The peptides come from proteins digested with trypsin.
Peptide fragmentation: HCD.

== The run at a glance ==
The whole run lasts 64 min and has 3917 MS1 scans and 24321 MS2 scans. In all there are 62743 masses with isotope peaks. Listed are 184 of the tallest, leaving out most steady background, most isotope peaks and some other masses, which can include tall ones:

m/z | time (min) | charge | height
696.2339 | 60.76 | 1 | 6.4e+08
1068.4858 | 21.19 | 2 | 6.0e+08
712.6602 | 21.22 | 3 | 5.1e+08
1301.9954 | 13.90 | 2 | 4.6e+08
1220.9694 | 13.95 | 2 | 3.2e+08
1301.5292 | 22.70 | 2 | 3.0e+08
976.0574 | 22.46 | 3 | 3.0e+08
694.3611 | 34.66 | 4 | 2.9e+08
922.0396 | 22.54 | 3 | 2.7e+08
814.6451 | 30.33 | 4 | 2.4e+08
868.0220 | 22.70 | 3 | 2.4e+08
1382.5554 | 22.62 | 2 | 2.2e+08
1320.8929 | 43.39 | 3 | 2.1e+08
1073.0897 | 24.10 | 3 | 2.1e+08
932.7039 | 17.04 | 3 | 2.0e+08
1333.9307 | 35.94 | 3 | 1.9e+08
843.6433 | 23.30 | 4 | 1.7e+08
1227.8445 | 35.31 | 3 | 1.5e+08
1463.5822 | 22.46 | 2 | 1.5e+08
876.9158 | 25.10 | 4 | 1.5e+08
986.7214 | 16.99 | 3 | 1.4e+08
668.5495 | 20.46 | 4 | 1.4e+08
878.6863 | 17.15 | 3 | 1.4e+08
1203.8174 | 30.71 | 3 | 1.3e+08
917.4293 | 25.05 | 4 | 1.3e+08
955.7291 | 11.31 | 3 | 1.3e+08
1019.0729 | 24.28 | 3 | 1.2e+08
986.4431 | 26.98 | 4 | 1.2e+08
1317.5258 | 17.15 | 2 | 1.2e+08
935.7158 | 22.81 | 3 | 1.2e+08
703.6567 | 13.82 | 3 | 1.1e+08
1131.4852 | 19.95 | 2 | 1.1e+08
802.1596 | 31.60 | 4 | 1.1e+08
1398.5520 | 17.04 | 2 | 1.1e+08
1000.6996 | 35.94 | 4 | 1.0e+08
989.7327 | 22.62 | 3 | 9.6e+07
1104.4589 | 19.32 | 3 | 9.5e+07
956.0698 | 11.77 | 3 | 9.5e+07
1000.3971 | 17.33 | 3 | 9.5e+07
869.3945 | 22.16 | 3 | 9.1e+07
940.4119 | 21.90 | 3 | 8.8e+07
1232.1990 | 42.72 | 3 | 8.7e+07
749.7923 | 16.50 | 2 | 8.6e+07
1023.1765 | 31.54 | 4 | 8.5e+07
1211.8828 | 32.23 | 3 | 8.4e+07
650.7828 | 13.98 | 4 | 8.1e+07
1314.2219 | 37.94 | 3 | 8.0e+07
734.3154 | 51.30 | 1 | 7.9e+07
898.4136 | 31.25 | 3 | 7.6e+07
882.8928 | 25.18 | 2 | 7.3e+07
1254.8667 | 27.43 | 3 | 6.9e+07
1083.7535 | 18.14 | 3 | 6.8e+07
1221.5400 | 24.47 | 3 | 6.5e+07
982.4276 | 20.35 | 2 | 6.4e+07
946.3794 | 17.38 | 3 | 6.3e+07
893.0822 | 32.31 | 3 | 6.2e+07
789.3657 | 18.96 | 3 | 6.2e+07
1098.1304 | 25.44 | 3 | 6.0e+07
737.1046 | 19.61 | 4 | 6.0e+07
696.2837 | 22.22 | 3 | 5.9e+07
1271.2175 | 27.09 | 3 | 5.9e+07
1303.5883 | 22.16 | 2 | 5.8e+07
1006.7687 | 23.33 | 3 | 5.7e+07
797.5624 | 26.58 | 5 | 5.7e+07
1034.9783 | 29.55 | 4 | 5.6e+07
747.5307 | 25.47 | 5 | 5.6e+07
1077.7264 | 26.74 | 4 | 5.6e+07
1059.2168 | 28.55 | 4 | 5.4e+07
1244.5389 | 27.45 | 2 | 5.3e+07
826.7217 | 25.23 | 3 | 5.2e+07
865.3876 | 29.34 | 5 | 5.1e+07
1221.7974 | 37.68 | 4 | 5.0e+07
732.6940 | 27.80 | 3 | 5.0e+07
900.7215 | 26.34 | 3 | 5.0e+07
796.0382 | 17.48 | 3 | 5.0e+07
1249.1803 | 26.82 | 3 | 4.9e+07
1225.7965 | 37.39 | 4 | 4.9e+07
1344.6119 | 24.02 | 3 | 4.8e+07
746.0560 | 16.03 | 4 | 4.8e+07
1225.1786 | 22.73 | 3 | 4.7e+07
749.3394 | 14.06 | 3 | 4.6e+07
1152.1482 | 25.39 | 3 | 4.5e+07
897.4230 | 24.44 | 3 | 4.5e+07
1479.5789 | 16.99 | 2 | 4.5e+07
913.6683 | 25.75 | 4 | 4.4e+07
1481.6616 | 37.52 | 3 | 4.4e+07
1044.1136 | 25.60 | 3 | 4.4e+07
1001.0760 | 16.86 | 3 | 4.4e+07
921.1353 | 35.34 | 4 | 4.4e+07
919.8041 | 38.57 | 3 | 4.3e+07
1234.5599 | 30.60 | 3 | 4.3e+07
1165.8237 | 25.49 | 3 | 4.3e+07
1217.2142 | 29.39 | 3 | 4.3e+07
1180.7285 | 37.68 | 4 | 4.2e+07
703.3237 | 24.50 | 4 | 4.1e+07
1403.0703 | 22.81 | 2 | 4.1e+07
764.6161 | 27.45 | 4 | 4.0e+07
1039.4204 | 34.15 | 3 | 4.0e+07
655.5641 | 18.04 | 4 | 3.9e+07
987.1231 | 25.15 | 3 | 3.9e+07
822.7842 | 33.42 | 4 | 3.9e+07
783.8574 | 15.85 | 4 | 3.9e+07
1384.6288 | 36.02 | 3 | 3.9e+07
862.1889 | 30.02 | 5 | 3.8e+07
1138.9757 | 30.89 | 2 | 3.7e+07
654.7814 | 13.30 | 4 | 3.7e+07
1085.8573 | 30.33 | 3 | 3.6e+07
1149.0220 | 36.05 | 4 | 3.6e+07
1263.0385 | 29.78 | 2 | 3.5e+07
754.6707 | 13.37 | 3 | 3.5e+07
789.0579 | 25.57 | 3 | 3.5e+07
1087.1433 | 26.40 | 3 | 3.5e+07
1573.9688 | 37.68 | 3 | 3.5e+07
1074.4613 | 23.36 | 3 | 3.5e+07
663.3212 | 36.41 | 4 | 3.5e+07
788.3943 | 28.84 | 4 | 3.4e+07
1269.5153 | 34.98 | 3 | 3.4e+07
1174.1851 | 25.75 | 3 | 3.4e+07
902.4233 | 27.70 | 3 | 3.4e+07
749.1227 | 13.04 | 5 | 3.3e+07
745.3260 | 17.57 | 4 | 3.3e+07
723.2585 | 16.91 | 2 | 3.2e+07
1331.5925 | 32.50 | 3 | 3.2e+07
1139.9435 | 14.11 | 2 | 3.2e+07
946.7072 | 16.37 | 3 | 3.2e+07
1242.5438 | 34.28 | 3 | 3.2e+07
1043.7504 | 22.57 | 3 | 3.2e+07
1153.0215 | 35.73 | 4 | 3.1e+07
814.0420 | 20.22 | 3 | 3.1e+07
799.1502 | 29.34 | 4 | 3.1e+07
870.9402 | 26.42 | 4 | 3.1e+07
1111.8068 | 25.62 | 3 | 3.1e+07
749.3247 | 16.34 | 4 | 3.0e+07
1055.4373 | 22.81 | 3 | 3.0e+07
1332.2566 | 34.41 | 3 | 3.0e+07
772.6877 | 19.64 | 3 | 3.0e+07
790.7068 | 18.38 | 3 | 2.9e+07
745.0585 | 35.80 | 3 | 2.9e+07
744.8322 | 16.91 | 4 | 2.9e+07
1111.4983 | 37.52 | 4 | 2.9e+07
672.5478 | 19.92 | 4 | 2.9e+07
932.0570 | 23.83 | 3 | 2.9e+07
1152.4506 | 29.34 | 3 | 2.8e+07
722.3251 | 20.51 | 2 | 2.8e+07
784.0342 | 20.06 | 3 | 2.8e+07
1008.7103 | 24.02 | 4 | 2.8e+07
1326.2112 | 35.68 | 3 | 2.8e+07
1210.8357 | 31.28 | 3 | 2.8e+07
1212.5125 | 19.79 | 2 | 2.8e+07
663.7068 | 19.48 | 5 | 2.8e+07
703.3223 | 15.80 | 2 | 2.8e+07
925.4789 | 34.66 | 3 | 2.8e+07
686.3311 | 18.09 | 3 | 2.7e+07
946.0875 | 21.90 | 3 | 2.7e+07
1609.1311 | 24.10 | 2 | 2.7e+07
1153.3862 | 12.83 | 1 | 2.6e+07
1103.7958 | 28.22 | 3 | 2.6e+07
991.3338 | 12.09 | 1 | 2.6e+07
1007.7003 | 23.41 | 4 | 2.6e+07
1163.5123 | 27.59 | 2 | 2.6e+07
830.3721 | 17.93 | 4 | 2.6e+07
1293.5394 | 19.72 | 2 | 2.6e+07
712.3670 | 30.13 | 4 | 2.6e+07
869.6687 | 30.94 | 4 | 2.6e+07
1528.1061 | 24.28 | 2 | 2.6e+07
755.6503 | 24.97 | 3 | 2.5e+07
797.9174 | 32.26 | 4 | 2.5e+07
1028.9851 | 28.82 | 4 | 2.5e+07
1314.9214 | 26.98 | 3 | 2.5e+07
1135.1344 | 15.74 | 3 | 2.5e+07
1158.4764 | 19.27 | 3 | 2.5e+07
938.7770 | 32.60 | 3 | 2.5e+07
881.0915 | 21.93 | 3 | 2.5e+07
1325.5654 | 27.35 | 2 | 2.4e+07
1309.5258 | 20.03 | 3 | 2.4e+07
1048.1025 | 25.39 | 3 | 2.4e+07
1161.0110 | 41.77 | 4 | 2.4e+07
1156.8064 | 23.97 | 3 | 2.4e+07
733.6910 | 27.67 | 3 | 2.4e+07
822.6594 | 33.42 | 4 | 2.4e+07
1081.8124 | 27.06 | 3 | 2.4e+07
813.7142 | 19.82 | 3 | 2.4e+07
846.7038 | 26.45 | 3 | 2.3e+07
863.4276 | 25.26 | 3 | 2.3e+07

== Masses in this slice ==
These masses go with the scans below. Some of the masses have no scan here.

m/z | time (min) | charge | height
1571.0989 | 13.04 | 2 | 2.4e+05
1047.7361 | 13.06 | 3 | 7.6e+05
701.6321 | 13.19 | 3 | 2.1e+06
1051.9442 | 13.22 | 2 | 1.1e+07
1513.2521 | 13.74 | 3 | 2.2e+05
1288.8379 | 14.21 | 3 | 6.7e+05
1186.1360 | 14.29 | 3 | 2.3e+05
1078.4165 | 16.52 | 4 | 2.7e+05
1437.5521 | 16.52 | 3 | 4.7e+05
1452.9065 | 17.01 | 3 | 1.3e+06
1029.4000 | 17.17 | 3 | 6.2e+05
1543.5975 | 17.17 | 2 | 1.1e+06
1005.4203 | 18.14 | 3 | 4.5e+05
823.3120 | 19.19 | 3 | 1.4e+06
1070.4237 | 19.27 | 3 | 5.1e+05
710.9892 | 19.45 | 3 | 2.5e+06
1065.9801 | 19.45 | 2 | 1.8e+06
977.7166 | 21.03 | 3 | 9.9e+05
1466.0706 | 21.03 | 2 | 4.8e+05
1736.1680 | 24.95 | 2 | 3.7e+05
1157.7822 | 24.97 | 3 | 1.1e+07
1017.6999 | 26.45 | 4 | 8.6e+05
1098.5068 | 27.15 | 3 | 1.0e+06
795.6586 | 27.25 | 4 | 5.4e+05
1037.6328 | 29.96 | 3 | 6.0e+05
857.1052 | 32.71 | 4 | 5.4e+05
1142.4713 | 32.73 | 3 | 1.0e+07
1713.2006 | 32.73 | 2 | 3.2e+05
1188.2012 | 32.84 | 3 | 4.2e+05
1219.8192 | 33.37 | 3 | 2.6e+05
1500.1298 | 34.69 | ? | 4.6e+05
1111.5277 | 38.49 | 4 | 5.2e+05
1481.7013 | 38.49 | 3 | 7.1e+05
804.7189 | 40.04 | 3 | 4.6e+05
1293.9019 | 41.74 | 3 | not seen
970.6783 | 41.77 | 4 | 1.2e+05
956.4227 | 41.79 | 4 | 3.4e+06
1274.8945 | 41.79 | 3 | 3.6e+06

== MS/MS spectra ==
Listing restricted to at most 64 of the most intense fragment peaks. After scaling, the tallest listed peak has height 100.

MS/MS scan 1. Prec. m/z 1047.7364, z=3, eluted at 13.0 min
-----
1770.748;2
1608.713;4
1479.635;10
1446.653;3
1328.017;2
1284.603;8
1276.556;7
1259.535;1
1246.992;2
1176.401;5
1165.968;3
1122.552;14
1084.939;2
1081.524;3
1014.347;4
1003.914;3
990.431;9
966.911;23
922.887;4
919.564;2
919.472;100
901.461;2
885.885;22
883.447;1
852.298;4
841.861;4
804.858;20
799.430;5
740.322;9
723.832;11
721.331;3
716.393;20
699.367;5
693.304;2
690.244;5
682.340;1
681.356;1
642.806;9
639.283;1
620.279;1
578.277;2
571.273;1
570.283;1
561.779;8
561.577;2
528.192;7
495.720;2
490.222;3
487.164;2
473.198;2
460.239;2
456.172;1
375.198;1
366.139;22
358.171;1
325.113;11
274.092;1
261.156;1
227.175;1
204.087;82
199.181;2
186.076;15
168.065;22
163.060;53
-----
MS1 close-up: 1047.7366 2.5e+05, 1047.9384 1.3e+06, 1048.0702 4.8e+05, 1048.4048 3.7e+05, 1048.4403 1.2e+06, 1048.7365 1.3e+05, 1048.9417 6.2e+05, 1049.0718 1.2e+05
Peak assignments: 168.065 (ox HexNAc-2H2O), 186.076 (ox HexNAc-H2O), 204.087 (ox HexNAc), 366.139 (ox HexHexNAc), 495.720 (y10++), 528.192 (ox Hex2HexNAc), 561.577 (Y2+++), 620.279 (y6+), 639.283 (b7-H2O+), 721.331 (y7+), 740.322 (Y1++), 841.861 (Y2++), 922.887 (Y3++), 990.431 (y10+), 1003.914 (Y4++), 1084.939 (Y5++), 1276.556 (Y0+), 1479.635 (Y1+)
Best hit: N(HexNAc2Hex9)ATPGDTGAGC(cam)QK (prob. 90%)

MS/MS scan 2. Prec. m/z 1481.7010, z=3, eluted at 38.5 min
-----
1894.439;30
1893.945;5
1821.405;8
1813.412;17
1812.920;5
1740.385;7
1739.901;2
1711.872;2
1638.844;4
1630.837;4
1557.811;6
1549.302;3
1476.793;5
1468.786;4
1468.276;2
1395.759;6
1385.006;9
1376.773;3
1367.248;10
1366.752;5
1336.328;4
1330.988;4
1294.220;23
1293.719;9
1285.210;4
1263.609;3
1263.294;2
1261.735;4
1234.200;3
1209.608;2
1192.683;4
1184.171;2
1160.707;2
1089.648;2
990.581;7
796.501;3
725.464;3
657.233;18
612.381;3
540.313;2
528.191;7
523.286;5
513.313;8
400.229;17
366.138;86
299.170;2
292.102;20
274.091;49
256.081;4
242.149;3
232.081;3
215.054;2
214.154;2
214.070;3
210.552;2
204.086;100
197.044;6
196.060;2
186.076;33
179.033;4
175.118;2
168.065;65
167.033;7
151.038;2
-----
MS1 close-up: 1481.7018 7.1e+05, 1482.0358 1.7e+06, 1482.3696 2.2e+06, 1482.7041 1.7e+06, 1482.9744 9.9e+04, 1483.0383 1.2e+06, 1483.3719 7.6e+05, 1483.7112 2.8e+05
Peak assignments: 168.065 (ox HexNAc-2H2O), 175.118 (y1+), 186.076 (ox HexNAc-H2O), 204.086 (ox HexNAc), 214.154 (a2+), 242.149 (b2+), 274.091 (ox NeuAc-H2O), 292.102 (ox NeuAc), 299.170 (int. INA), 366.138 (ox HexHexNAc), 400.229 (y4+), 513.313 (y5+), 523.286 (b5-NH3+), 528.191 (ox Hex2HexNAc), 540.313 (b5+), 612.381 (y6+), 657.233 (ox HexHexNAcNeuAc), 725.464 (y7+), 796.501 (y8+), 990.581 (y10+), 1089.648 (y11+), 1261.735 (y13+), 1293.719 (Y1++), 1294.220 (Y1++ iso1), 1366.752 (Y1+Fuc++), 1367.248 (Y1+Fuc++ iso1), 1468.276 (Y2+Fuc++), 1468.786 (Y2+Fuc++ iso1)
Best hit: QLINALQIN(HexNAc4Hex5Fuc1NeuAc1)NTAVGHALVLPAGR (prob. 90%)

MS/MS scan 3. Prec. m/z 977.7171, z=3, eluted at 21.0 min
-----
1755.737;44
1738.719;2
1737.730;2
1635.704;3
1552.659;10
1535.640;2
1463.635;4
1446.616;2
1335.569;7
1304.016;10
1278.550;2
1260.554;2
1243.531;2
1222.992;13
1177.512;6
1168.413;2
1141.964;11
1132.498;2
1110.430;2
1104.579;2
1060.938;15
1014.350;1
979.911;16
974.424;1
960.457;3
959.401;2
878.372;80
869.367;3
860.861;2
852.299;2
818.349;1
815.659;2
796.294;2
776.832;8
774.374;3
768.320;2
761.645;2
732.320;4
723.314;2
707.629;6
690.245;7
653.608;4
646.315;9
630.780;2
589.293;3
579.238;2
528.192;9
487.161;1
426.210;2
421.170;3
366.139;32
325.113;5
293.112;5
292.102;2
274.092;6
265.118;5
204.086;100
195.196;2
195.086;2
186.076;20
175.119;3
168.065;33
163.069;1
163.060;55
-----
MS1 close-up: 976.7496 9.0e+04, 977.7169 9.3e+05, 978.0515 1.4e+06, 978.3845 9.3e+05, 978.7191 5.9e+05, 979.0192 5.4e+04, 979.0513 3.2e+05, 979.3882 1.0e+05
Peak assignments: 168.065 (ox HexNAc-2H2O), 175.119 (y1+), 186.076 (ox HexNAc-H2O), 204.086 (ox HexNAc), 265.118 (a2+), 293.112 (b2+), 366.139 (ox HexHexNAc), 421.170 (b3+), 426.210 (y4-NH3+), 528.192 (ox Hex2HexNAc), 579.238 (b5+), 630.780 (y11++), 653.608 (Y2+++), 707.629 (Y3+++), 761.645 (Y4+++), 776.832 (Y0++), 796.294 (b7+), 815.659 (Y5+++), 878.372 (Y1++), 974.424 (y8+), 979.911 (Y2++), 1060.938 (Y3++), 1110.430 (b9+), 1132.498 (y10+), 1141.964 (Y4++), 1222.992 (Y5++), 1243.531 (y11-NH3+), 1260.554 (y11+), 1552.659 (Y0+), 1755.737 (Y1+)
Best hit: YEQGTGC(cam)WQGPNR carrying about 1378 Da of N-glycan of unsettled composition (prob. 90%)

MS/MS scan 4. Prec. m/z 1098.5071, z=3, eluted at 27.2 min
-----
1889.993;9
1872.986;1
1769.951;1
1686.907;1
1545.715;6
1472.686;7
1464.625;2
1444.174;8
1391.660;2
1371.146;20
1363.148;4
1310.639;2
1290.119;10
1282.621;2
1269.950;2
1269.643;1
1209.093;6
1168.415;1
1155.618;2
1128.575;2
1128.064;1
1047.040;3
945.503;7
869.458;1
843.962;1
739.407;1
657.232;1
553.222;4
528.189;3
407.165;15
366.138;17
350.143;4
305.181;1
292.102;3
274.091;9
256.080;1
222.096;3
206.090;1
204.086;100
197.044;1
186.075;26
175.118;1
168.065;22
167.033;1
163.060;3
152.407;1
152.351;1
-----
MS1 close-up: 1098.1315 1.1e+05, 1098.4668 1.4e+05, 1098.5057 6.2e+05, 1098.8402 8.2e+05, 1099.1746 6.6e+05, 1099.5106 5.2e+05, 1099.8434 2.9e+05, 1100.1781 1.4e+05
Peak assignments: 168.065 (ox HexNAc-2H2O), 186.075 (ox HexNAc-H2O), 204.086 (ox HexNAc), 305.181 (y3+), 366.138 (ox HexHexNAc), 528.189 (ox Hex2HexNAc), 739.407 (b7+), 843.962 (Y0++), 945.503 (Y1++), 1047.040 (Y2++), 1128.064 (Y3++), 1128.575 (Y3++ iso1), 1155.618 (b11+), 1209.093 (Y4++), 1269.643 (b12+), 1290.119 (Y5++), 1686.907 (Y0+), 1889.993 (Y1+)
Best hit: VTVRPGESVMVNISAK plus an N-glycan near 1607 Da; its composition is open (prob. 90%)

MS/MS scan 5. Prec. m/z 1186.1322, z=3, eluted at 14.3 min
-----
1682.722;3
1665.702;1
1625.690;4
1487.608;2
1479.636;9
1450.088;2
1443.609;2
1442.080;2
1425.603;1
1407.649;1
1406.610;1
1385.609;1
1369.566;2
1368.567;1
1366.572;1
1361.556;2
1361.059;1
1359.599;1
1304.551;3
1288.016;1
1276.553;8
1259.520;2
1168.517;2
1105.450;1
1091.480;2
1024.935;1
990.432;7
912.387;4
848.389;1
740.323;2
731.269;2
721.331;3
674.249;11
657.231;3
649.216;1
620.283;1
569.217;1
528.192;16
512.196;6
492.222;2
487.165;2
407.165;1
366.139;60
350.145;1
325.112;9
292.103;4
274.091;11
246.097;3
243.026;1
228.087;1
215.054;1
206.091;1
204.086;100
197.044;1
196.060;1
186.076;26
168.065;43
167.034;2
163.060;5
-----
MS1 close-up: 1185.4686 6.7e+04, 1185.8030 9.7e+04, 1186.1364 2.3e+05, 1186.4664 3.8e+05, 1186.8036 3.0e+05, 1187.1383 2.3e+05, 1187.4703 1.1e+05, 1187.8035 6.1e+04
Peak assignments: 168.065 (ox HexNAc-2H2O), 186.076 (ox HexNAc-H2O), 204.086 (ox HexNAc), 366.139 (ox HexHexNAc), 492.222 (y4+), 512.196 (ox HexHexNAcFuc), 528.192 (ox Hex2HexNAc), 620.283 (y6+), 721.331 (y7+), 740.323 (Y1++), 990.432 (y10+), 1091.480 (y11+), 1276.553 (Y0+), 1479.636 (Y1+), 1625.690 (Y1+Fuc+), 1682.722 (Y2+)
Best hit: NATPGDTGAGC(cam)QK, glycosylated (about 2280 Da of glycan, composition uncertain) (prob. 90%)

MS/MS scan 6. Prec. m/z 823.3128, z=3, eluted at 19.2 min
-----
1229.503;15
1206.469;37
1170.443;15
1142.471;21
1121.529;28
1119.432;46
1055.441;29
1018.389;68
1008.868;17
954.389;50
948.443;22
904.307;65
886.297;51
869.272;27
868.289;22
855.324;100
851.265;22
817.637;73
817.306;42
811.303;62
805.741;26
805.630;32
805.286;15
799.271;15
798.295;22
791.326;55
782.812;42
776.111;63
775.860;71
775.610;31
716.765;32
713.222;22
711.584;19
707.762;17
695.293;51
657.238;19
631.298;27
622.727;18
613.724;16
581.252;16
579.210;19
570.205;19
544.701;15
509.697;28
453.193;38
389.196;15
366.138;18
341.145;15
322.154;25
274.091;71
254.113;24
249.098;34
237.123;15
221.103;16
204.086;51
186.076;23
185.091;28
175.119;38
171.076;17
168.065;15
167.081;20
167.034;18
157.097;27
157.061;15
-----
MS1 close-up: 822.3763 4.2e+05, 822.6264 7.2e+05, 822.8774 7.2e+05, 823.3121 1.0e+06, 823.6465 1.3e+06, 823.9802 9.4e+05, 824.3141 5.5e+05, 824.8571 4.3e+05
Peak assignments: 157.097 (int. SP-CO), 167.081 (int. SP-H2O), 175.119 (y1+), 185.091 (int. SP), 249.098 (b2-NH3+), 322.154 (y2+), 389.196 (y3-CH4SO+), 453.193 (y3+), 509.697 (y7++), 544.701 (b10++), 579.210 (b11-H2O++), 581.252 (y4+), 622.727 (b12-H2O++), 631.298 (y5-CH4SO+), 695.293 (y5+), 713.222 (b6-NH3+), 716.765 (b14-H2O++), 782.812 (y13++), 791.326 (y6-CH4SO+), 798.295 (b15-H2O++), 799.271 (b7-H2O+), 817.306 (parent-H2O+++), 817.637 (parent-NH3+++), 855.324 (y6+), 886.297 (b8-H2O+), 904.307 (b8+), 954.389 (y7-CH4SO+), 1018.389 (y7+), 1055.441 (y8-CH4SO+), 1119.432 (y8+), 1142.471 (y9-CH4SO+), 1170.443 (y20++), 1206.469 (y9+), 1229.503 (y10-CH4SO+)
Best hit: QHM(ox)DSDSSPSSSSTYC(cam)NQMM(ox)R (prob. 90%); alternatively QHM(ox)DSDSSPSSSSTYC(cam)NQM(ox)MR (prob. 5%)

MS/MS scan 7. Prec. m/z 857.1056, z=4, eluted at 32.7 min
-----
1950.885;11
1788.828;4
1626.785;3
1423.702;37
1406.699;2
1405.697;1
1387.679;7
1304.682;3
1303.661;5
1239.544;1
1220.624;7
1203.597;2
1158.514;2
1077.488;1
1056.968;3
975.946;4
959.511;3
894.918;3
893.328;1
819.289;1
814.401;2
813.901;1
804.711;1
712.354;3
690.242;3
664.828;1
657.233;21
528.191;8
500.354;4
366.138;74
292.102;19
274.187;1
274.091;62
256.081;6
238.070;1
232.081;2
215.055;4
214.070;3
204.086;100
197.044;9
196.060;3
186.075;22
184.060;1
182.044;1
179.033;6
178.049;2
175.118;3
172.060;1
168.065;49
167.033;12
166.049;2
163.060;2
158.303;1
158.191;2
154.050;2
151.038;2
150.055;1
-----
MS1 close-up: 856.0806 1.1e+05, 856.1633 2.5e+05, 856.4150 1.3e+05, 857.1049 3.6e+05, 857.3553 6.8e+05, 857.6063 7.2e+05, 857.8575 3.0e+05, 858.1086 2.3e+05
Peak assignments: 168.065 (ox HexNAc-2H2O), 175.118 (y1+), 186.075 (ox HexNAc-H2O), 204.086 (ox HexNAc), 274.091 (ox NeuAc-H2O), 274.187 (y2+), 292.102 (ox NeuAc), 366.138 (ox HexHexNAc), 500.354 (y4+), 528.191 (ox Hex2HexNAc), 657.233 (ox HexHexNAcNeuAc), 712.354 (Y1++), 813.901 (Y2++), 814.401 (Y2++ iso1), 894.918 (Y3++), 959.511 (y8+), 975.946 (Y4++), 1056.968 (Y5++), 1220.624 (Y0+), 1423.702 (Y1+), 1626.785 (Y2+), 1788.828 (Y3+), 1950.885 (Y4+)
Best hit: N(HexNAc4Hex5NeuAc2)FTENDLLVR (prob. 90%)

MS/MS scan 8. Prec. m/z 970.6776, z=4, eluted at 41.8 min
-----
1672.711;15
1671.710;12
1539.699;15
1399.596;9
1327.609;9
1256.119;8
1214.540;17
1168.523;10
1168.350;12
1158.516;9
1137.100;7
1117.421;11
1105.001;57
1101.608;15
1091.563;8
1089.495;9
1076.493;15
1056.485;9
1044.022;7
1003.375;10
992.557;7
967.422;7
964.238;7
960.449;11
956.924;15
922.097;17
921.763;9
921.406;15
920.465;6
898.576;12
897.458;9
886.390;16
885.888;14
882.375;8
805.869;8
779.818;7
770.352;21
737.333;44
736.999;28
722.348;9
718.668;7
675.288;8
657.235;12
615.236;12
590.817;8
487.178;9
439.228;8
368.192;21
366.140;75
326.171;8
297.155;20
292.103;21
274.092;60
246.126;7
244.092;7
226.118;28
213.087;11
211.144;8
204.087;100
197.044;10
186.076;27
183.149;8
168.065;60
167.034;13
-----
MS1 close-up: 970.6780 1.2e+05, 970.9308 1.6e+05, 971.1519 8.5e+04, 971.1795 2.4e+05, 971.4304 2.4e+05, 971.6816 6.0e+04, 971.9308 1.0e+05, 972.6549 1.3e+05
Peak assignments: 244.092 (int. DAG), 297.155 (int. PQA), 326.171 (int. PDL), 368.192 (int. PQAA), 439.228 (int. PQAAA), 487.178 (b5+), 615.236 (b7+), 675.288 (y6+), 736.999 (y21+++), 737.333 (y21+++ iso1), 770.352 (y14++), 805.869 (y15++), 885.888 (y16++), 886.390 (y16++ iso1), 921.406 (y17++), 921.763 (y26+++), 922.097 (y26+++ iso1), 956.924 (y18++), 1003.375 (b10+), 1056.485 (y20++), 1105.001 (y21++), 1117.421 (b11+), 1214.540 (y11+), 1327.609 (y12+), 1539.699 (y14+), 1671.710 (b16+), 1672.711 (b16+ iso1)
Best hit: GDQDAGAC(cam)EVNPLAC(cam)LPQAAAC(cam)APDLPAFSHGGFSH(cam)N (prob. 35%)

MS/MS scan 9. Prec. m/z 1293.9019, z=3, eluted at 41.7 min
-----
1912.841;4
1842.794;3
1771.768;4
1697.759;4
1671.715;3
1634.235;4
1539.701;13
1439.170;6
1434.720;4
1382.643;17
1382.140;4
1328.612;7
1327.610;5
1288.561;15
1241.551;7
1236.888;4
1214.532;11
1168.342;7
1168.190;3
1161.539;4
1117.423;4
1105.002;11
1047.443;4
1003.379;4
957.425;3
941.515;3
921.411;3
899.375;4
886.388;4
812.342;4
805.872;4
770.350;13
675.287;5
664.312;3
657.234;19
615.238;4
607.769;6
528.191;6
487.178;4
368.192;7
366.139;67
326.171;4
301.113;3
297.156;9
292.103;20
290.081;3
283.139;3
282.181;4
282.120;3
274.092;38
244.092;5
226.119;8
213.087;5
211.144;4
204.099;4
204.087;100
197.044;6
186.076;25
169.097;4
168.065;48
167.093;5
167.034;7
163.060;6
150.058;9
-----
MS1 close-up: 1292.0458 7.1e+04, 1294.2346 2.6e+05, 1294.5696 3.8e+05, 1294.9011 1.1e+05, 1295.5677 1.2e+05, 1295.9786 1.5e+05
Peak assignments: 244.092 (int. DAG), 282.120 (int. SHG), 282.181 (int. PLA), 297.156 (int. PQA), 301.113 (b3+), 326.171 (int. PDL), 368.192 (int. PQAA), 487.178 (b5+), 607.769 (y11++), 615.238 (b7+), 664.312 (y12++), 675.287 (y6+), 770.350 (y14++), 805.872 (y15++), 812.342 (y7+), 899.375 (y8+), 921.411 (y17++), 1003.379 (b10+), 1105.002 (y21++), 1117.423 (b11+), 1161.539 (y22++), 1214.532 (y11+), 1241.551 (y23++), 1327.610 (y12+), 1328.612 (y12+ iso1), 1382.140 (y26++), 1439.170 (y27++), 1539.701 (y14+), 1671.715 (b16+), 1912.841 (y18+)
Best hit: GDQDAGAC(cam)EVNPLAC(cam)LPQAAAC(cam)APDLPAFSHGGFSH(cam)N (prob. 35%)

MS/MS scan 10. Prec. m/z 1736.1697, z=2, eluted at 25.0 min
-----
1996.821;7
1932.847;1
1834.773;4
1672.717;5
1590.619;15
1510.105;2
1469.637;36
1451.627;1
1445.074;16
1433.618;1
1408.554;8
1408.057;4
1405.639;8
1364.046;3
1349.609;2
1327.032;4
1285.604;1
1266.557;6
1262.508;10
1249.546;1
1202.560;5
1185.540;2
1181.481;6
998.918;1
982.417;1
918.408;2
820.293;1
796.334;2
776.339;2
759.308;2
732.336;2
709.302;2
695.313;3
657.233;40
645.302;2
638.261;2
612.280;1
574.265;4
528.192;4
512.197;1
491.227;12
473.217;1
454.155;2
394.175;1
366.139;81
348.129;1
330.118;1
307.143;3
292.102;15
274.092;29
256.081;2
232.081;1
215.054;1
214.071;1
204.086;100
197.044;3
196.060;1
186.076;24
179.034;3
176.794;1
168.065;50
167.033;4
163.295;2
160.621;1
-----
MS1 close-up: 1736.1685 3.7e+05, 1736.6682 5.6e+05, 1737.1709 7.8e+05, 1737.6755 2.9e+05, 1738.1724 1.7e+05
Peak assignments: 168.065 (ox HexNAc-2H2O), 186.076 (ox HexNAc-H2O), 204.086 (ox HexNAc), 274.092 (ox NeuAc-H2O), 292.102 (ox NeuAc), 307.143 (y2+), 366.139 (ox HexHexNAc), 394.175 (y3+), 473.217 (y4-H2O+), 491.227 (y4+), 528.192 (ox Hex2HexNAc), 574.265 (y5-CH4SO+), 612.280 (b6-NH3+), 638.261 (y5+), 645.302 (y6-CH4SO+), 657.233 (ox HexHexNAcNeuAc), 709.302 (y6+), 732.336 (y7-CH4SO+), 759.308 (b7-NH3+), 776.339 (b7+), 796.334 (y7+), 918.408 (y8-CH4SO+), 982.417 (y8+), 998.918 (Y4++), 1266.557 (Y0+), 1469.637 (Y1+), 1672.717 (Y2+), 1834.773 (Y3+), 1996.821 (Y4+)
Best hit: LGNWSAM(ox)PSC(cam)K carrying about 2205 Da of N-glycan of unsettled composition (prob. 90%)

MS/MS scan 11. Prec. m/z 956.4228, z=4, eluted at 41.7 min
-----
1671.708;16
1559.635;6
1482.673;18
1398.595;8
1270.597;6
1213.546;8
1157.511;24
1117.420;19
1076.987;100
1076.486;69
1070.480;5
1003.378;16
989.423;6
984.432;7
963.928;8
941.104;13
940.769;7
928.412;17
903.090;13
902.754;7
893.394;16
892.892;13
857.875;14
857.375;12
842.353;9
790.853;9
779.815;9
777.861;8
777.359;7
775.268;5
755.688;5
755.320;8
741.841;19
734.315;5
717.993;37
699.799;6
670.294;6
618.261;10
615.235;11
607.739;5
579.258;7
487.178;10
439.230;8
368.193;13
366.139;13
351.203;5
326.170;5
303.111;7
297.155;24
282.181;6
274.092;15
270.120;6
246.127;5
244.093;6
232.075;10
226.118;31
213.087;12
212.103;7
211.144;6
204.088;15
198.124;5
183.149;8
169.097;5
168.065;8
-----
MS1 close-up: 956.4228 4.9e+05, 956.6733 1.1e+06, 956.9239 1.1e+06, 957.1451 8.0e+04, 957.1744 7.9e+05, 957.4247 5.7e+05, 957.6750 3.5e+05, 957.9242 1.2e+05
Peak assignments: 169.097 (int. AP), 183.149 (int. PL-CO), 198.124 (int. PQ-CO), 211.144 (int. PL), 212.103 (int. NP), 213.087 (int. PD), 226.118 (int. PQ), 232.075 (int. AC(cam)), 244.093 (int. DQ), 270.120 (y2+), 282.181 (int. PLA), 297.155 (int. PQA), 303.111 (int. AAC(cam)), 326.170 (int. PDL), 368.193 (int. PQAA), 439.230 (int. PQAAA), 487.178 (b5+), 579.258 (y11++), 615.235 (b7+), 618.261 (y6+), 717.993 (y21+++), 741.841 (y14++), 755.320 (y7+), 755.688 (y22+++), 775.268 (b8+), 777.359 (y15++), 777.861 (y15++ iso1), 842.353 (y8+), 857.375 (y16++), 857.875 (y16++ iso1), 892.892 (y17++), 893.394 (y17++ iso1), 902.754 (y26+++), 903.090 (y26+++ iso1), 928.412 (y18++), 940.769 (y27+++), 941.104 (y27+++ iso1), 963.928 (y19++), 989.423 (y9+), 1003.378 (b10+), 1076.486 (y21++), 1076.987 (y21++ iso1), 1117.420 (b11+), 1157.511 (y11+), 1270.597 (y12+), 1398.595 (b14+), 1482.673 (y14+), 1671.708 (b16+)
Best hit: GDQDAGAC(cam)EVNPLAC(cam)LPQAAAC(cam)APDLPAFSHGGFSHN (prob. 99%)

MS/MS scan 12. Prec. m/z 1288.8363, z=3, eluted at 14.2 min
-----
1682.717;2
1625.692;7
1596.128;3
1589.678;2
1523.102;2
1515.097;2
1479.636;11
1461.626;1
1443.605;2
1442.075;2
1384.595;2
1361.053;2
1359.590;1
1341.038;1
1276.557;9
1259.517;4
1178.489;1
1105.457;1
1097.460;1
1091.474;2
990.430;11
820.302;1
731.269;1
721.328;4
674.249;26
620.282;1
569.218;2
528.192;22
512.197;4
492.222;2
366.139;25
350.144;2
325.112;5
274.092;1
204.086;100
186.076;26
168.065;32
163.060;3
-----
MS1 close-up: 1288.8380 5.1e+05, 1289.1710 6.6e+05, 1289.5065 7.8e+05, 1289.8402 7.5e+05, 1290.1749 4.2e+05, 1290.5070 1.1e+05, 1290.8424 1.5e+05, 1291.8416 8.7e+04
Peak assignments: 168.065 (ox HexNAc-2H2O), 186.076 (ox HexNAc-H2O), 204.086 (ox HexNAc), 366.139 (ox HexHexNAc), 492.222 (y4+), 512.197 (ox HexHexNAcFuc), 528.192 (ox Hex2HexNAc), 620.282 (y6+), 721.328 (y7+), 990.430 (y10+), 1091.474 (y11+), 1276.557 (Y0+), 1479.636 (Y1+), 1625.692 (Y1+Fuc+), 1682.717 (Y2+)
Best hit: NATPGDTGAGC(cam)QK with an N-glycan of about 2588 Da, composition not settled (prob. 90%)

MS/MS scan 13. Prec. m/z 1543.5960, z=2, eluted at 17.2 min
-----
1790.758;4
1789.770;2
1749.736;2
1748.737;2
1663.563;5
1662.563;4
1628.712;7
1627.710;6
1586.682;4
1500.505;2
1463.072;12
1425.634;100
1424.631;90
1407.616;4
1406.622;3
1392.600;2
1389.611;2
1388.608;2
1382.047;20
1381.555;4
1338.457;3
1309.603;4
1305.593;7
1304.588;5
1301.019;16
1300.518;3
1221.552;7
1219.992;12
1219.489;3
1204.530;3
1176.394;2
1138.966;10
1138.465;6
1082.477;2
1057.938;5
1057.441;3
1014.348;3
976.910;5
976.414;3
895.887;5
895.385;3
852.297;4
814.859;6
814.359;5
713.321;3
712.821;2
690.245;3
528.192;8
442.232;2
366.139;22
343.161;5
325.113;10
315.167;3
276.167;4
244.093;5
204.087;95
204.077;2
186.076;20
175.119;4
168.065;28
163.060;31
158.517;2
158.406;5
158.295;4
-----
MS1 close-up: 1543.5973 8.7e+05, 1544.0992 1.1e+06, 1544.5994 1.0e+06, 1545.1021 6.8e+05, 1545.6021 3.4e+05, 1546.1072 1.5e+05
Peak assignments: 168.065 (ox HexNAc-2H2O), 175.119 (y1+), 186.076 (ox HexNAc-H2O), 204.087 (ox HexNAc), 244.093 (b3+), 276.167 (y2+), 315.167 (a4+), 343.161 (b4+), 366.139 (ox HexHexNAc), 442.232 (b5+), 528.192 (ox Hex2HexNAc), 712.821 (Y1++), 713.321 (Y1++ iso1), 814.359 (Y2++), 814.859 (Y2++ iso1), 895.385 (Y3++), 895.887 (Y3++ iso1), 976.414 (Y4++), 976.910 (Y4++ iso1), 1057.441 (Y5++), 1057.938 (Y5++ iso1), 1221.552 (Y0+), 1424.631 (Y1+), 1425.634 (Y1+ iso1), 1627.710 (Y2+), 1628.712 (Y2+ iso1), 1789.770 (Y3+), 1790.758 (Y3+ iso1)
Best hit: DAGVVC(cam)TNETR carrying about 1865 Da of N-glycan of unsettled composition (prob. 90%)

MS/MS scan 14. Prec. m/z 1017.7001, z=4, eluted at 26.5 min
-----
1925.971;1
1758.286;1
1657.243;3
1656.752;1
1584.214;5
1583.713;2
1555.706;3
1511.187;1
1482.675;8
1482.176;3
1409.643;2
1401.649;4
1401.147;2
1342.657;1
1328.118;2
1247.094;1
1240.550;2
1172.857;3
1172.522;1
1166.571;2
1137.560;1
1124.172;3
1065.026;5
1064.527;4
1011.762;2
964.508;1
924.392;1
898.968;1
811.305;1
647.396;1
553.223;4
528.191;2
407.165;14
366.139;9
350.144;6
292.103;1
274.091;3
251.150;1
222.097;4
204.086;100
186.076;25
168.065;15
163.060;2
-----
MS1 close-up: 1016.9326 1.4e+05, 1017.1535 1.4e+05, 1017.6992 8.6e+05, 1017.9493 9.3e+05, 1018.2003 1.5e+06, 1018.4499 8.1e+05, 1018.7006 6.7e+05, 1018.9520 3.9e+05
Peak assignments: 168.065 (ox HexNAc-2H2O), 186.076 (ox HexNAc-H2O), 204.086 (ox HexNAc), 251.150 (int. IH), 274.091 (ox NeuAc-H2O), 292.103 (ox NeuAc), 366.139 (ox HexHexNAc), 528.191 (ox Hex2HexNAc), 647.396 (y5+), 964.508 (y8+), 1064.527 (Y1++), 1065.026 (Y1++ iso1), 1137.560 (Y1+Fuc++), 1247.094 (Y3++), 1328.118 (Y4++), 1342.657 (y11+)
Best hit: LQNN(HexNAc6Hex3Fuc1NeuAc1)ISYQMADIHHLK as its M+1 isotope (prob. 90%)

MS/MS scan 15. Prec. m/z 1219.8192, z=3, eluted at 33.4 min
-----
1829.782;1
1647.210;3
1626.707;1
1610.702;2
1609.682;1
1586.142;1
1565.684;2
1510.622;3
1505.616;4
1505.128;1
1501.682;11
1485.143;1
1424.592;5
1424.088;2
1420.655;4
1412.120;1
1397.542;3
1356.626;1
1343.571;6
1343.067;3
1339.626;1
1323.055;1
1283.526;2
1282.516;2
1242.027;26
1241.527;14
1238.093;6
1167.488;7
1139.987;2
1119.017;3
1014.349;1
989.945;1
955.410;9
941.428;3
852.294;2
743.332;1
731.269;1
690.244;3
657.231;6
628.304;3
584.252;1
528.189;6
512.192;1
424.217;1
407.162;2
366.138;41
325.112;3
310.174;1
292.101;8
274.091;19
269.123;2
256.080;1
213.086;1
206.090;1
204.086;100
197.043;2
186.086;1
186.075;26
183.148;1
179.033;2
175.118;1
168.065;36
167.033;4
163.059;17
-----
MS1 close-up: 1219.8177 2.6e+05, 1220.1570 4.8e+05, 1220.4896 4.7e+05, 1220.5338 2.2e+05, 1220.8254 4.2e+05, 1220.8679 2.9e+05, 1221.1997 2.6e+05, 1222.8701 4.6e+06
Peak assignments: 168.065 (ox HexNAc-2H2O), 186.075 (ox HexNAc-H2O), 186.086 (b2+), 204.086 (ox HexNAc), 213.086 (int. DP), 269.123 (b3-H2O+), 310.174 (y2+), 366.138 (ox HexHexNAc), 424.217 (y3+), 528.189 (ox Hex2HexNAc), 584.252 (y10++), 628.304 (y5+), 743.332 (y6+), 955.410 (y8+), 1139.987 (Y0++), 1167.488 (y10+), 1241.527 (Y1++), 1242.027 (Y1++ iso1), 1282.516 (y11+), 1283.526 (y11+ iso1), 1343.067 (Y2++), 1343.571 (Y2++ iso1), 1397.542 (y12+), 1424.088 (Y3++), 1424.592 (Y3++ iso1), 1505.128 (Y4++), 1510.622 (y13+), 1586.142 (Y5++), 1609.682 (y14+), 1829.782 (y16+)
Best hit: NATYGYVLDDPDPDDGFNYK carrying about 1378 Da of N-glycan of unsettled composition (prob. 90%)

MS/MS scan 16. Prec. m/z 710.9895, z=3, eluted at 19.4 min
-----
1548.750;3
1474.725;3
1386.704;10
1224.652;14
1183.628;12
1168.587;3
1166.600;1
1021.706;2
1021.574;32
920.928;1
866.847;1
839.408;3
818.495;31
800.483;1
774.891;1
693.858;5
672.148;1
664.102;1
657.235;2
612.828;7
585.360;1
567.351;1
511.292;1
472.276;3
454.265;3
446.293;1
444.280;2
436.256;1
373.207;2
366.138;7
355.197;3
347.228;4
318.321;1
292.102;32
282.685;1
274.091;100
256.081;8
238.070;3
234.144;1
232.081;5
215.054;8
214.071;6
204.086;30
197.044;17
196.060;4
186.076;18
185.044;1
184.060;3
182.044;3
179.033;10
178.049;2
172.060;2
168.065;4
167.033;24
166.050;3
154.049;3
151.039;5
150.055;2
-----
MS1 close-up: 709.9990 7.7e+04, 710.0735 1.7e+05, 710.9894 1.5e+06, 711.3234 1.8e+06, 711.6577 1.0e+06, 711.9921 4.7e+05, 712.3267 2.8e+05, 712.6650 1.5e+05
Peak assignments: 168.065 (ox HexNAc-2H2O), 186.076 (ox HexNAc-H2O), 204.086 (ox HexNAc), 234.144 (y2+), 274.091 (ox NeuAc-H2O), 292.102 (ox NeuAc), 347.228 (y3+), 355.197 (b4-H2O+), 366.138 (ox HexHexNAc), 373.207 (b4+), 444.280 (a5+), 446.293 (y4+), 454.265 (b5-H2O+), 472.276 (b5+), 511.292 (Y1++), 567.351 (b6-H2O+), 585.360 (b6+), 657.235 (ox HexHexNAcNeuAc), 818.495 (Y0+), 1021.574 (Y1+)
Best hit: VATTVISK, carrying O-linked sugar of composition HexNAc2Hex2NeuAc2 (+1312.455 Da) at an undetermined site (prob. 90%)

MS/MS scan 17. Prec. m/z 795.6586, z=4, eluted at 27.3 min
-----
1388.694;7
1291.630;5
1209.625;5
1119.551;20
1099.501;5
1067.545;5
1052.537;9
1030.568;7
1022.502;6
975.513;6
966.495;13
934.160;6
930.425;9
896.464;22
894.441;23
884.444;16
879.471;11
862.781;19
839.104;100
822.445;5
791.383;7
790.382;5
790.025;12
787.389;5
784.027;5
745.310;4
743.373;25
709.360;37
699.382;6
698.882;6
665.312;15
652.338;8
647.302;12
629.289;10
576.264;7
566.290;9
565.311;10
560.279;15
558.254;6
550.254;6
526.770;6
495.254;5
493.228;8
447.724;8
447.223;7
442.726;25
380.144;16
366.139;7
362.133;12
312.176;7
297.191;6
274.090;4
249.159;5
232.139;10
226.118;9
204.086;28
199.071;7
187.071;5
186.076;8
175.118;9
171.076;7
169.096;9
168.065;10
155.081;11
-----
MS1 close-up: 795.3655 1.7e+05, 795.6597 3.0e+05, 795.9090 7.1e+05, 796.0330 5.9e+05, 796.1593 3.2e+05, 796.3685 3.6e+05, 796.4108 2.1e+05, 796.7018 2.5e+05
Peak assignments: 155.081 (int. PG), 169.096 (int. AP), 175.118 (y1+), 199.071 (b2-H2O+), 226.118 (int. PGA), 297.191 (int. PAK), 312.176 (y2+), 362.133 (b3-H2O+), 380.144 (b3+), 447.724 (y8++), 493.228 (b4+), 495.254 (int. PPGTAA), 560.279 (y11++), 576.264 (b5-H2O+), 647.302 (b6-H2O+), 665.312 (b6+), 743.373 (y15++), 839.104 (y27+++), 862.781 (y28+++), 894.441 (y8+), 896.464 (b19++), 934.160 (y30+++), 975.513 (y20++), 1022.502 (y10+), 1119.551 (y11+), 1209.625 (y26++), 1291.630 (y13+), 1388.694 (y14+)
Best hit: ESYITAPPGTAAAPAKPAPPATPGAPTSPAEHR (prob. 90%)

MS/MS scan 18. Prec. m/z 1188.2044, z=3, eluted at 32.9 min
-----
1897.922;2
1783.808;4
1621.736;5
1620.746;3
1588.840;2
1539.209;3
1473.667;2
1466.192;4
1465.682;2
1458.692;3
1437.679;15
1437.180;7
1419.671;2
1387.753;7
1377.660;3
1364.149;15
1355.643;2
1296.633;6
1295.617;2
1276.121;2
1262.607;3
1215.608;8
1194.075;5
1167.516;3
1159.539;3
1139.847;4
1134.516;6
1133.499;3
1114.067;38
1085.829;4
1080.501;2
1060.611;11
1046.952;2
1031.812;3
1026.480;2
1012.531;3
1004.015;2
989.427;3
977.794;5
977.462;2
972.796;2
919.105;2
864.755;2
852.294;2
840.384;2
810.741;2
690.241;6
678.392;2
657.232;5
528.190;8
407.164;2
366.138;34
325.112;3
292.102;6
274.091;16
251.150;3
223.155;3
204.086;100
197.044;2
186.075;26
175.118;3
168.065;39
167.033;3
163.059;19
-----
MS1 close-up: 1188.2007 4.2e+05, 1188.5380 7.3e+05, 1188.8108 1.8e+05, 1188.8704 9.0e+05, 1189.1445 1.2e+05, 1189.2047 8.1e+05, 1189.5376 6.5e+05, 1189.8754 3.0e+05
Peak assignments: none
Best hit: unassigned

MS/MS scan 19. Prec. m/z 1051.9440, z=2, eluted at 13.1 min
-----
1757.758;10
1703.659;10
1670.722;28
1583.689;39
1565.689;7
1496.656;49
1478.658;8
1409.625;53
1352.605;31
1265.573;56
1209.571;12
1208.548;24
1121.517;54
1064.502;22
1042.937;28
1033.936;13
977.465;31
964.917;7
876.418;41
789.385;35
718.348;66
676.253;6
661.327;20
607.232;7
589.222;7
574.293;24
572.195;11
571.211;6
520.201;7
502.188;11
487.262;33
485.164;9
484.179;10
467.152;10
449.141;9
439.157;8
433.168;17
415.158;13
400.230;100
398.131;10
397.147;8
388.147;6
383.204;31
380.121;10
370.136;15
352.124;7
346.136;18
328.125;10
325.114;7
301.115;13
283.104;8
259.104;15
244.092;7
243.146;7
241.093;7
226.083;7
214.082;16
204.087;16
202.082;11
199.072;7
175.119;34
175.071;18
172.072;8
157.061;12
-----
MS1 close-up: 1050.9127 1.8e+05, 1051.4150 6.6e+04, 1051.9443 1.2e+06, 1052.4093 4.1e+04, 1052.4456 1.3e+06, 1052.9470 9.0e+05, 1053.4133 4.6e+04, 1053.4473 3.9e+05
Peak assignments: 157.061 (b2-H2O+), 172.072 (int. GN), 175.071 (b2+), 175.119 (y1+), 202.082 (int. NS), 214.082 (b3-H2O+), 241.093 (int. SGN-H2O), 259.104 (int. SGN), 328.125 (b4-H2O+), 346.136 (b4+), 383.204 (y4-NH3+), 400.230 (y4+), 415.158 (b5-H2O+), 433.168 (b5+), 487.262 (y5+), 502.188 (b6-H2O+), 520.201 (b6+), 574.293 (y6+), 589.222 (b7-H2O+), 607.232 (b7+), 661.327 (y7+), 676.253 (b8-H2O+), 718.348 (y8+), 789.385 (y9+), 876.418 (y10+), 964.917 (y23++), 977.465 (y11+), 1042.937 (parent-H2O++), 1064.502 (y12+), 1121.517 (y13+), 1208.548 (y14+), 1265.573 (y15+), 1352.605 (y16+), 1409.625 (y17+), 1478.658 (y18-H2O+), 1496.656 (y18+), 1565.689 (y19-H2O+), 1583.689 (y19+), 1670.722 (y20+), 1703.659 (b21+), 1757.758 (y21+)
Best hit: SSGNSSSSGSGSGSTSAGSSSPGAR (prob. 99%)

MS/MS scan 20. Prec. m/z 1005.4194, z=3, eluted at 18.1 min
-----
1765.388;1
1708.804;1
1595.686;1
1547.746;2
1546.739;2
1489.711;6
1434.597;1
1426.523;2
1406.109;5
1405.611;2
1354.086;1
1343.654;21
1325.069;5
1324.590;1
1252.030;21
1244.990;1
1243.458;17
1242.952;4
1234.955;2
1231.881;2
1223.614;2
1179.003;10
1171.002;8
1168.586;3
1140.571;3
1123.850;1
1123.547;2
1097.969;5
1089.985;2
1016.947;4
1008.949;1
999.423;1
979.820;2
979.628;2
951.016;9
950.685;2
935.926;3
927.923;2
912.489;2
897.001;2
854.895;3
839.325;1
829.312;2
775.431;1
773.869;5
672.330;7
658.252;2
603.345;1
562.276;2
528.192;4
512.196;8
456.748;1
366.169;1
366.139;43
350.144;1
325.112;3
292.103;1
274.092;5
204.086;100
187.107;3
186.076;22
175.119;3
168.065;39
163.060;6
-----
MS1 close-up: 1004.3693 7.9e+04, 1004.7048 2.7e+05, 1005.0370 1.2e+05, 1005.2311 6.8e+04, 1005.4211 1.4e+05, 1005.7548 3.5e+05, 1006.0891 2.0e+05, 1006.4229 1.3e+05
Peak assignments: 168.065 (ox HexNAc-2H2O), 175.119 (y1+), 186.076 (ox HexNAc-H2O), 204.086 (ox HexNAc), 366.139 (ox HexHexNAc), 456.748 (y8++), 512.196 (ox HexHexNAcFuc), 528.192 (ox Hex2HexNAc), 603.345 (y5+), 672.330 (Y1++), 773.869 (Y2++), 775.431 (y7+), 854.895 (Y3++), 912.489 (y8+), 935.926 (Y4++), 1016.947 (Y5++), 1140.571 (Y0+), 1343.654 (Y1+), 1489.711 (Y1+Fuc+), 1546.739 (Y2+), 1547.746 (Y2+ iso1)
Best hit: NNHTASILDR carrying about 1874 Da of N-glycan of unsettled composition (prob. 90%)

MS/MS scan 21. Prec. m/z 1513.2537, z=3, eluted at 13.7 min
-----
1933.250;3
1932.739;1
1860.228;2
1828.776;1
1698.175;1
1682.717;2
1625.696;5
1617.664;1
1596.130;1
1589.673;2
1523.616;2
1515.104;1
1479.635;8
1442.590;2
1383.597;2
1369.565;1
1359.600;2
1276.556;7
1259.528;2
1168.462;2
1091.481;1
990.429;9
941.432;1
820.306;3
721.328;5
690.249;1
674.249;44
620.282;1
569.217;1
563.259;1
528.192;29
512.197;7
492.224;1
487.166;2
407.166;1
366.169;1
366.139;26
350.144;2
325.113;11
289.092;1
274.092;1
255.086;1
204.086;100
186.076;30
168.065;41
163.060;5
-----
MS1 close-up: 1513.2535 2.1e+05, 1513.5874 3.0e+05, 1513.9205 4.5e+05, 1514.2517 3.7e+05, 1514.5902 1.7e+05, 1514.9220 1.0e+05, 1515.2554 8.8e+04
Peak assignments: 168.065 (ox HexNAc-2H2O), 186.076 (ox HexNAc-H2O), 204.086 (ox HexNAc), 274.092 (ox NeuAc-H2O), 366.139 (ox HexHexNAc), 492.224 (y4+), 512.197 (ox HexHexNAcFuc), 528.192 (ox Hex2HexNAc), 563.259 (y5+), 620.282 (y6+), 721.328 (y7+), 990.429 (y10+), 1091.481 (y11+), 1276.556 (Y0+), 1479.635 (Y1+), 1625.696 (Y1+Fuc+), 1682.717 (Y2+), 1828.776 (Y2+Fuc+)
Best hit: NATPGDTGAGC(cam)QK, glycosylated (about 3260 Da of glycan, composition uncertain), taking the precursor as the M+1 isotope peak (prob. 90%)

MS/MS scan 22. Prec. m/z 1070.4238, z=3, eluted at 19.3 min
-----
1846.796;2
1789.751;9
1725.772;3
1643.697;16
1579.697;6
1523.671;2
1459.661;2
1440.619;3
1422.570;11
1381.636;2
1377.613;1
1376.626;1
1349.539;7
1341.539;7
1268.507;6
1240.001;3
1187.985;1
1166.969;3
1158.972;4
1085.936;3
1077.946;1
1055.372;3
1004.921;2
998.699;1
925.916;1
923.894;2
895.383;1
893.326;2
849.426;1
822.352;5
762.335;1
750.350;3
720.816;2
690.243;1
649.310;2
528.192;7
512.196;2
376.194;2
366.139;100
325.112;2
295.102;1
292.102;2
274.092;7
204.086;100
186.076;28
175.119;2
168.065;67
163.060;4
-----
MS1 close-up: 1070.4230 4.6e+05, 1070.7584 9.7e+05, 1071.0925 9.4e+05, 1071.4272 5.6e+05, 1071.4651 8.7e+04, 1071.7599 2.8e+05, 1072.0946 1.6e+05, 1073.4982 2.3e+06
Peak assignments: 168.065 (ox HexNAc-2H2O), 175.119 (y1+), 186.076 (ox HexNAc-H2O), 204.086 (ox HexNAc), 366.139 (ox HexHexNAc), 376.194 (y3+), 512.196 (ox HexHexNAcFuc), 528.192 (ox Hex2HexNAc), 649.310 (y5+), 720.816 (Y0++), 750.350 (y6+), 822.352 (Y1++), 849.426 (y7+), 895.383 (Y1+Fuc++), 923.894 (Y2++), 1004.921 (Y3++), 1085.936 (Y4++), 1166.969 (Y5++), 1440.619 (Y0+), 1643.697 (Y1+), 1789.751 (Y1+Fuc+), 1846.796 (Y2+)
Best hit: M(ox)DGASNVTC(cam)INSR plus an N-glycan near 1769 Da; its composition is open (prob. 90%)

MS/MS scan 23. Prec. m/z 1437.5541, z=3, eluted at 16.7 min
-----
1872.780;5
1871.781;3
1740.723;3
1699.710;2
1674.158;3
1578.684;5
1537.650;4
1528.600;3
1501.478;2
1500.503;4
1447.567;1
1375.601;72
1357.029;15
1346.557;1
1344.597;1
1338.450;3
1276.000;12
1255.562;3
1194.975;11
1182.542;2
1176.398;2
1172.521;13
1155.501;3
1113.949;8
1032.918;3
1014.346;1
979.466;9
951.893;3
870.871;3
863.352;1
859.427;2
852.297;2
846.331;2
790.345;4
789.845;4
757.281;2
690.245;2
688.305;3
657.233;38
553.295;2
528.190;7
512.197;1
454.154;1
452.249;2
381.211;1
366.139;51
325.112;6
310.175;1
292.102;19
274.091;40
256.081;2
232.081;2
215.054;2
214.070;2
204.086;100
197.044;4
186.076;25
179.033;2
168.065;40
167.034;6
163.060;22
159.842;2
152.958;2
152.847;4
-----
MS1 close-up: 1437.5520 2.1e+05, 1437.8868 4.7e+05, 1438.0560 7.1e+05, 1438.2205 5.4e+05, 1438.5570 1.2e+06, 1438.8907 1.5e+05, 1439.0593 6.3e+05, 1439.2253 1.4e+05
Peak assignments: 168.065 (ox HexNAc-2H2O), 186.076 (ox HexNAc-H2O), 204.086 (ox HexNAc), 274.091 (ox NeuAc-H2O), 292.102 (ox NeuAc), 310.175 (y2+), 366.139 (ox HexHexNAc), 381.211 (y3+), 452.249 (y4+), 528.190 (ox Hex2HexNAc), 553.295 (y5+), 657.233 (ox HexHexNAcNeuAc), 688.305 (Y1++), 789.845 (Y2++), 790.345 (Y2++ iso1), 846.331 (b9-NH3+), 863.352 (b9+), 870.871 (Y3++), 951.893 (Y4++), 1032.918 (Y5++), 1172.521 (Y0+), 1375.601 (Y1+), 1578.684 (Y2+), 1740.723 (Y3+)
Best hit: AMSSNETAAYK, glycosylated (about 3138 Da of glycan, composition uncertain) (prob. 90%)

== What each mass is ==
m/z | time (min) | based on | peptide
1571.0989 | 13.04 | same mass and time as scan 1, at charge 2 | N(HexNAc2Hex9)ATPGDTGAGC(cam)QK
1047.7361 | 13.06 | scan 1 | N(HexNAc2Hex9)ATPGDTGAGC(cam)QK
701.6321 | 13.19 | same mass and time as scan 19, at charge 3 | SSGNSSSSGSGSGSTSAGSSSPGAR
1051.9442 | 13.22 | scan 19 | SSGNSSSSGSGSGSTSAGSSSPGAR
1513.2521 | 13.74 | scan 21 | NATPGDTGAGC(cam)QK, glycosylated (about 3260 Da of glycan, composition uncertain), taking the precursor as the M+1 isotope peak
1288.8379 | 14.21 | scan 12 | NATPGDTGAGC(cam)QK with an N-glycan of about 2588 Da, composition not settled
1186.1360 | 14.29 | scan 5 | NATPGDTGAGC(cam)QK carrying about 2280 Da of N-glycan of unsettled composition
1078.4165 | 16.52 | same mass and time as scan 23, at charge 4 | AMSSNETAAYK with an N-glycan of about 3138 Da, composition not settled
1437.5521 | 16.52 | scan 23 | AMSSNETAAYK, glycosylated (about 3138 Da of glycan, composition uncertain)
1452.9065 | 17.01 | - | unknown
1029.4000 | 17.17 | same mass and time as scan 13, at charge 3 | DAGVVC(cam)TNETR, glycosylated (about 1865 Da of glycan, composition uncertain)
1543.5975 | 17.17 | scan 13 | DAGVVC(cam)TNETR with an N-glycan of about 1865 Da, composition not settled
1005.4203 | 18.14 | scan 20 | NNHTASILDR, glycosylated (about 1874 Da of glycan, composition uncertain)
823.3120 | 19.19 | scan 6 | QHM(ox)DSDSSPSSSSTYC(cam)NQMM(ox)R (site uncertain)
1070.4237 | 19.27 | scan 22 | M(ox)DGASNVTC(cam)INSR carrying about 1769 Da of N-glycan of unsettled composition
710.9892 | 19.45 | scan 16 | VATTVISK plus O-linked sugar of composition HexNAc2Hex2NeuAc2 (+1312.455 Da), site not determined
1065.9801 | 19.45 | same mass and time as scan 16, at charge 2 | VATTVISK with O-linked sugar of composition HexNAc2Hex2NeuAc2 (+1312.455 Da) (unlocalised)
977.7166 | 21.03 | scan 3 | YEQGTGC(cam)WQGPNR carrying about 1378 Da of N-glycan of unsettled composition
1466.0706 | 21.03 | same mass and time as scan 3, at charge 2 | YEQGTGC(cam)WQGPNR carrying about 1378 Da of N-glycan of unsettled composition
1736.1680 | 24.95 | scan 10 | LGNWSAM(ox)PSC(cam)K with an N-glycan of about 2205 Da, composition not settled
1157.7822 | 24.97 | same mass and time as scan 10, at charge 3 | LGNWSAM(ox)PSC(cam)K carrying about 2205 Da of N-glycan of unsettled composition
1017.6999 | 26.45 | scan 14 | LQNN(HexNAc6Hex3Fuc1NeuAc1)ISYQMADIHHLK as its M+1 isotope
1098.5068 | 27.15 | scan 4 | VTVRPGESVMVNISAK with an N-glycan of about 1607 Da, composition not settled
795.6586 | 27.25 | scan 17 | ESYITAPPGTAAAPAKPAPPATPGAPTSPAEHR
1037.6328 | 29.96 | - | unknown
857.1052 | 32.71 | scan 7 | N(HexNAc4Hex5NeuAc2)FTENDLLVR
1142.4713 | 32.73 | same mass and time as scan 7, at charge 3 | N(HexNAc4Hex5NeuAc2)FTENDLLVR
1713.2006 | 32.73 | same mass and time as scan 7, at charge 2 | N(HexNAc4Hex5NeuAc2)FTENDLLVR
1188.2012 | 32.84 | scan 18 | unknown
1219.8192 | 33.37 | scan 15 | NATYGYVLDDPDPDDGFNYK with an N-glycan of about 1378 Da, composition not settled
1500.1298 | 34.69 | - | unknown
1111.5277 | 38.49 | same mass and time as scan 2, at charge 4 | QLINALQIN(HexNAc4Hex5Fuc1NeuAc1)NTAVGHALVLPAGR
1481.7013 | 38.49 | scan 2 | QLINALQIN(HexNAc4Hex5Fuc1NeuAc1)NTAVGHALVLPAGR
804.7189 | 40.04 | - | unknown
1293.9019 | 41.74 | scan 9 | GDQDAGAC(cam)EVNPLAC(cam)LPQAAAC(cam)APDLPAFSHGGFSH(cam)N (only a guess)
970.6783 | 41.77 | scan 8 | GDQDAGAC(cam)EVNPLAC(cam)LPQAAAC(cam)APDLPAFSHGGFSH(cam)N (only a guess)
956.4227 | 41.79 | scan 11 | GDQDAGAC(cam)EVNPLAC(cam)LPQAAAC(cam)APDLPAFSHGGFSHN
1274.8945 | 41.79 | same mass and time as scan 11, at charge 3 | GDQDAGAC(cam)EVNPLAC(cam)LPQAAAC(cam)APDLPAFSHGGFSHN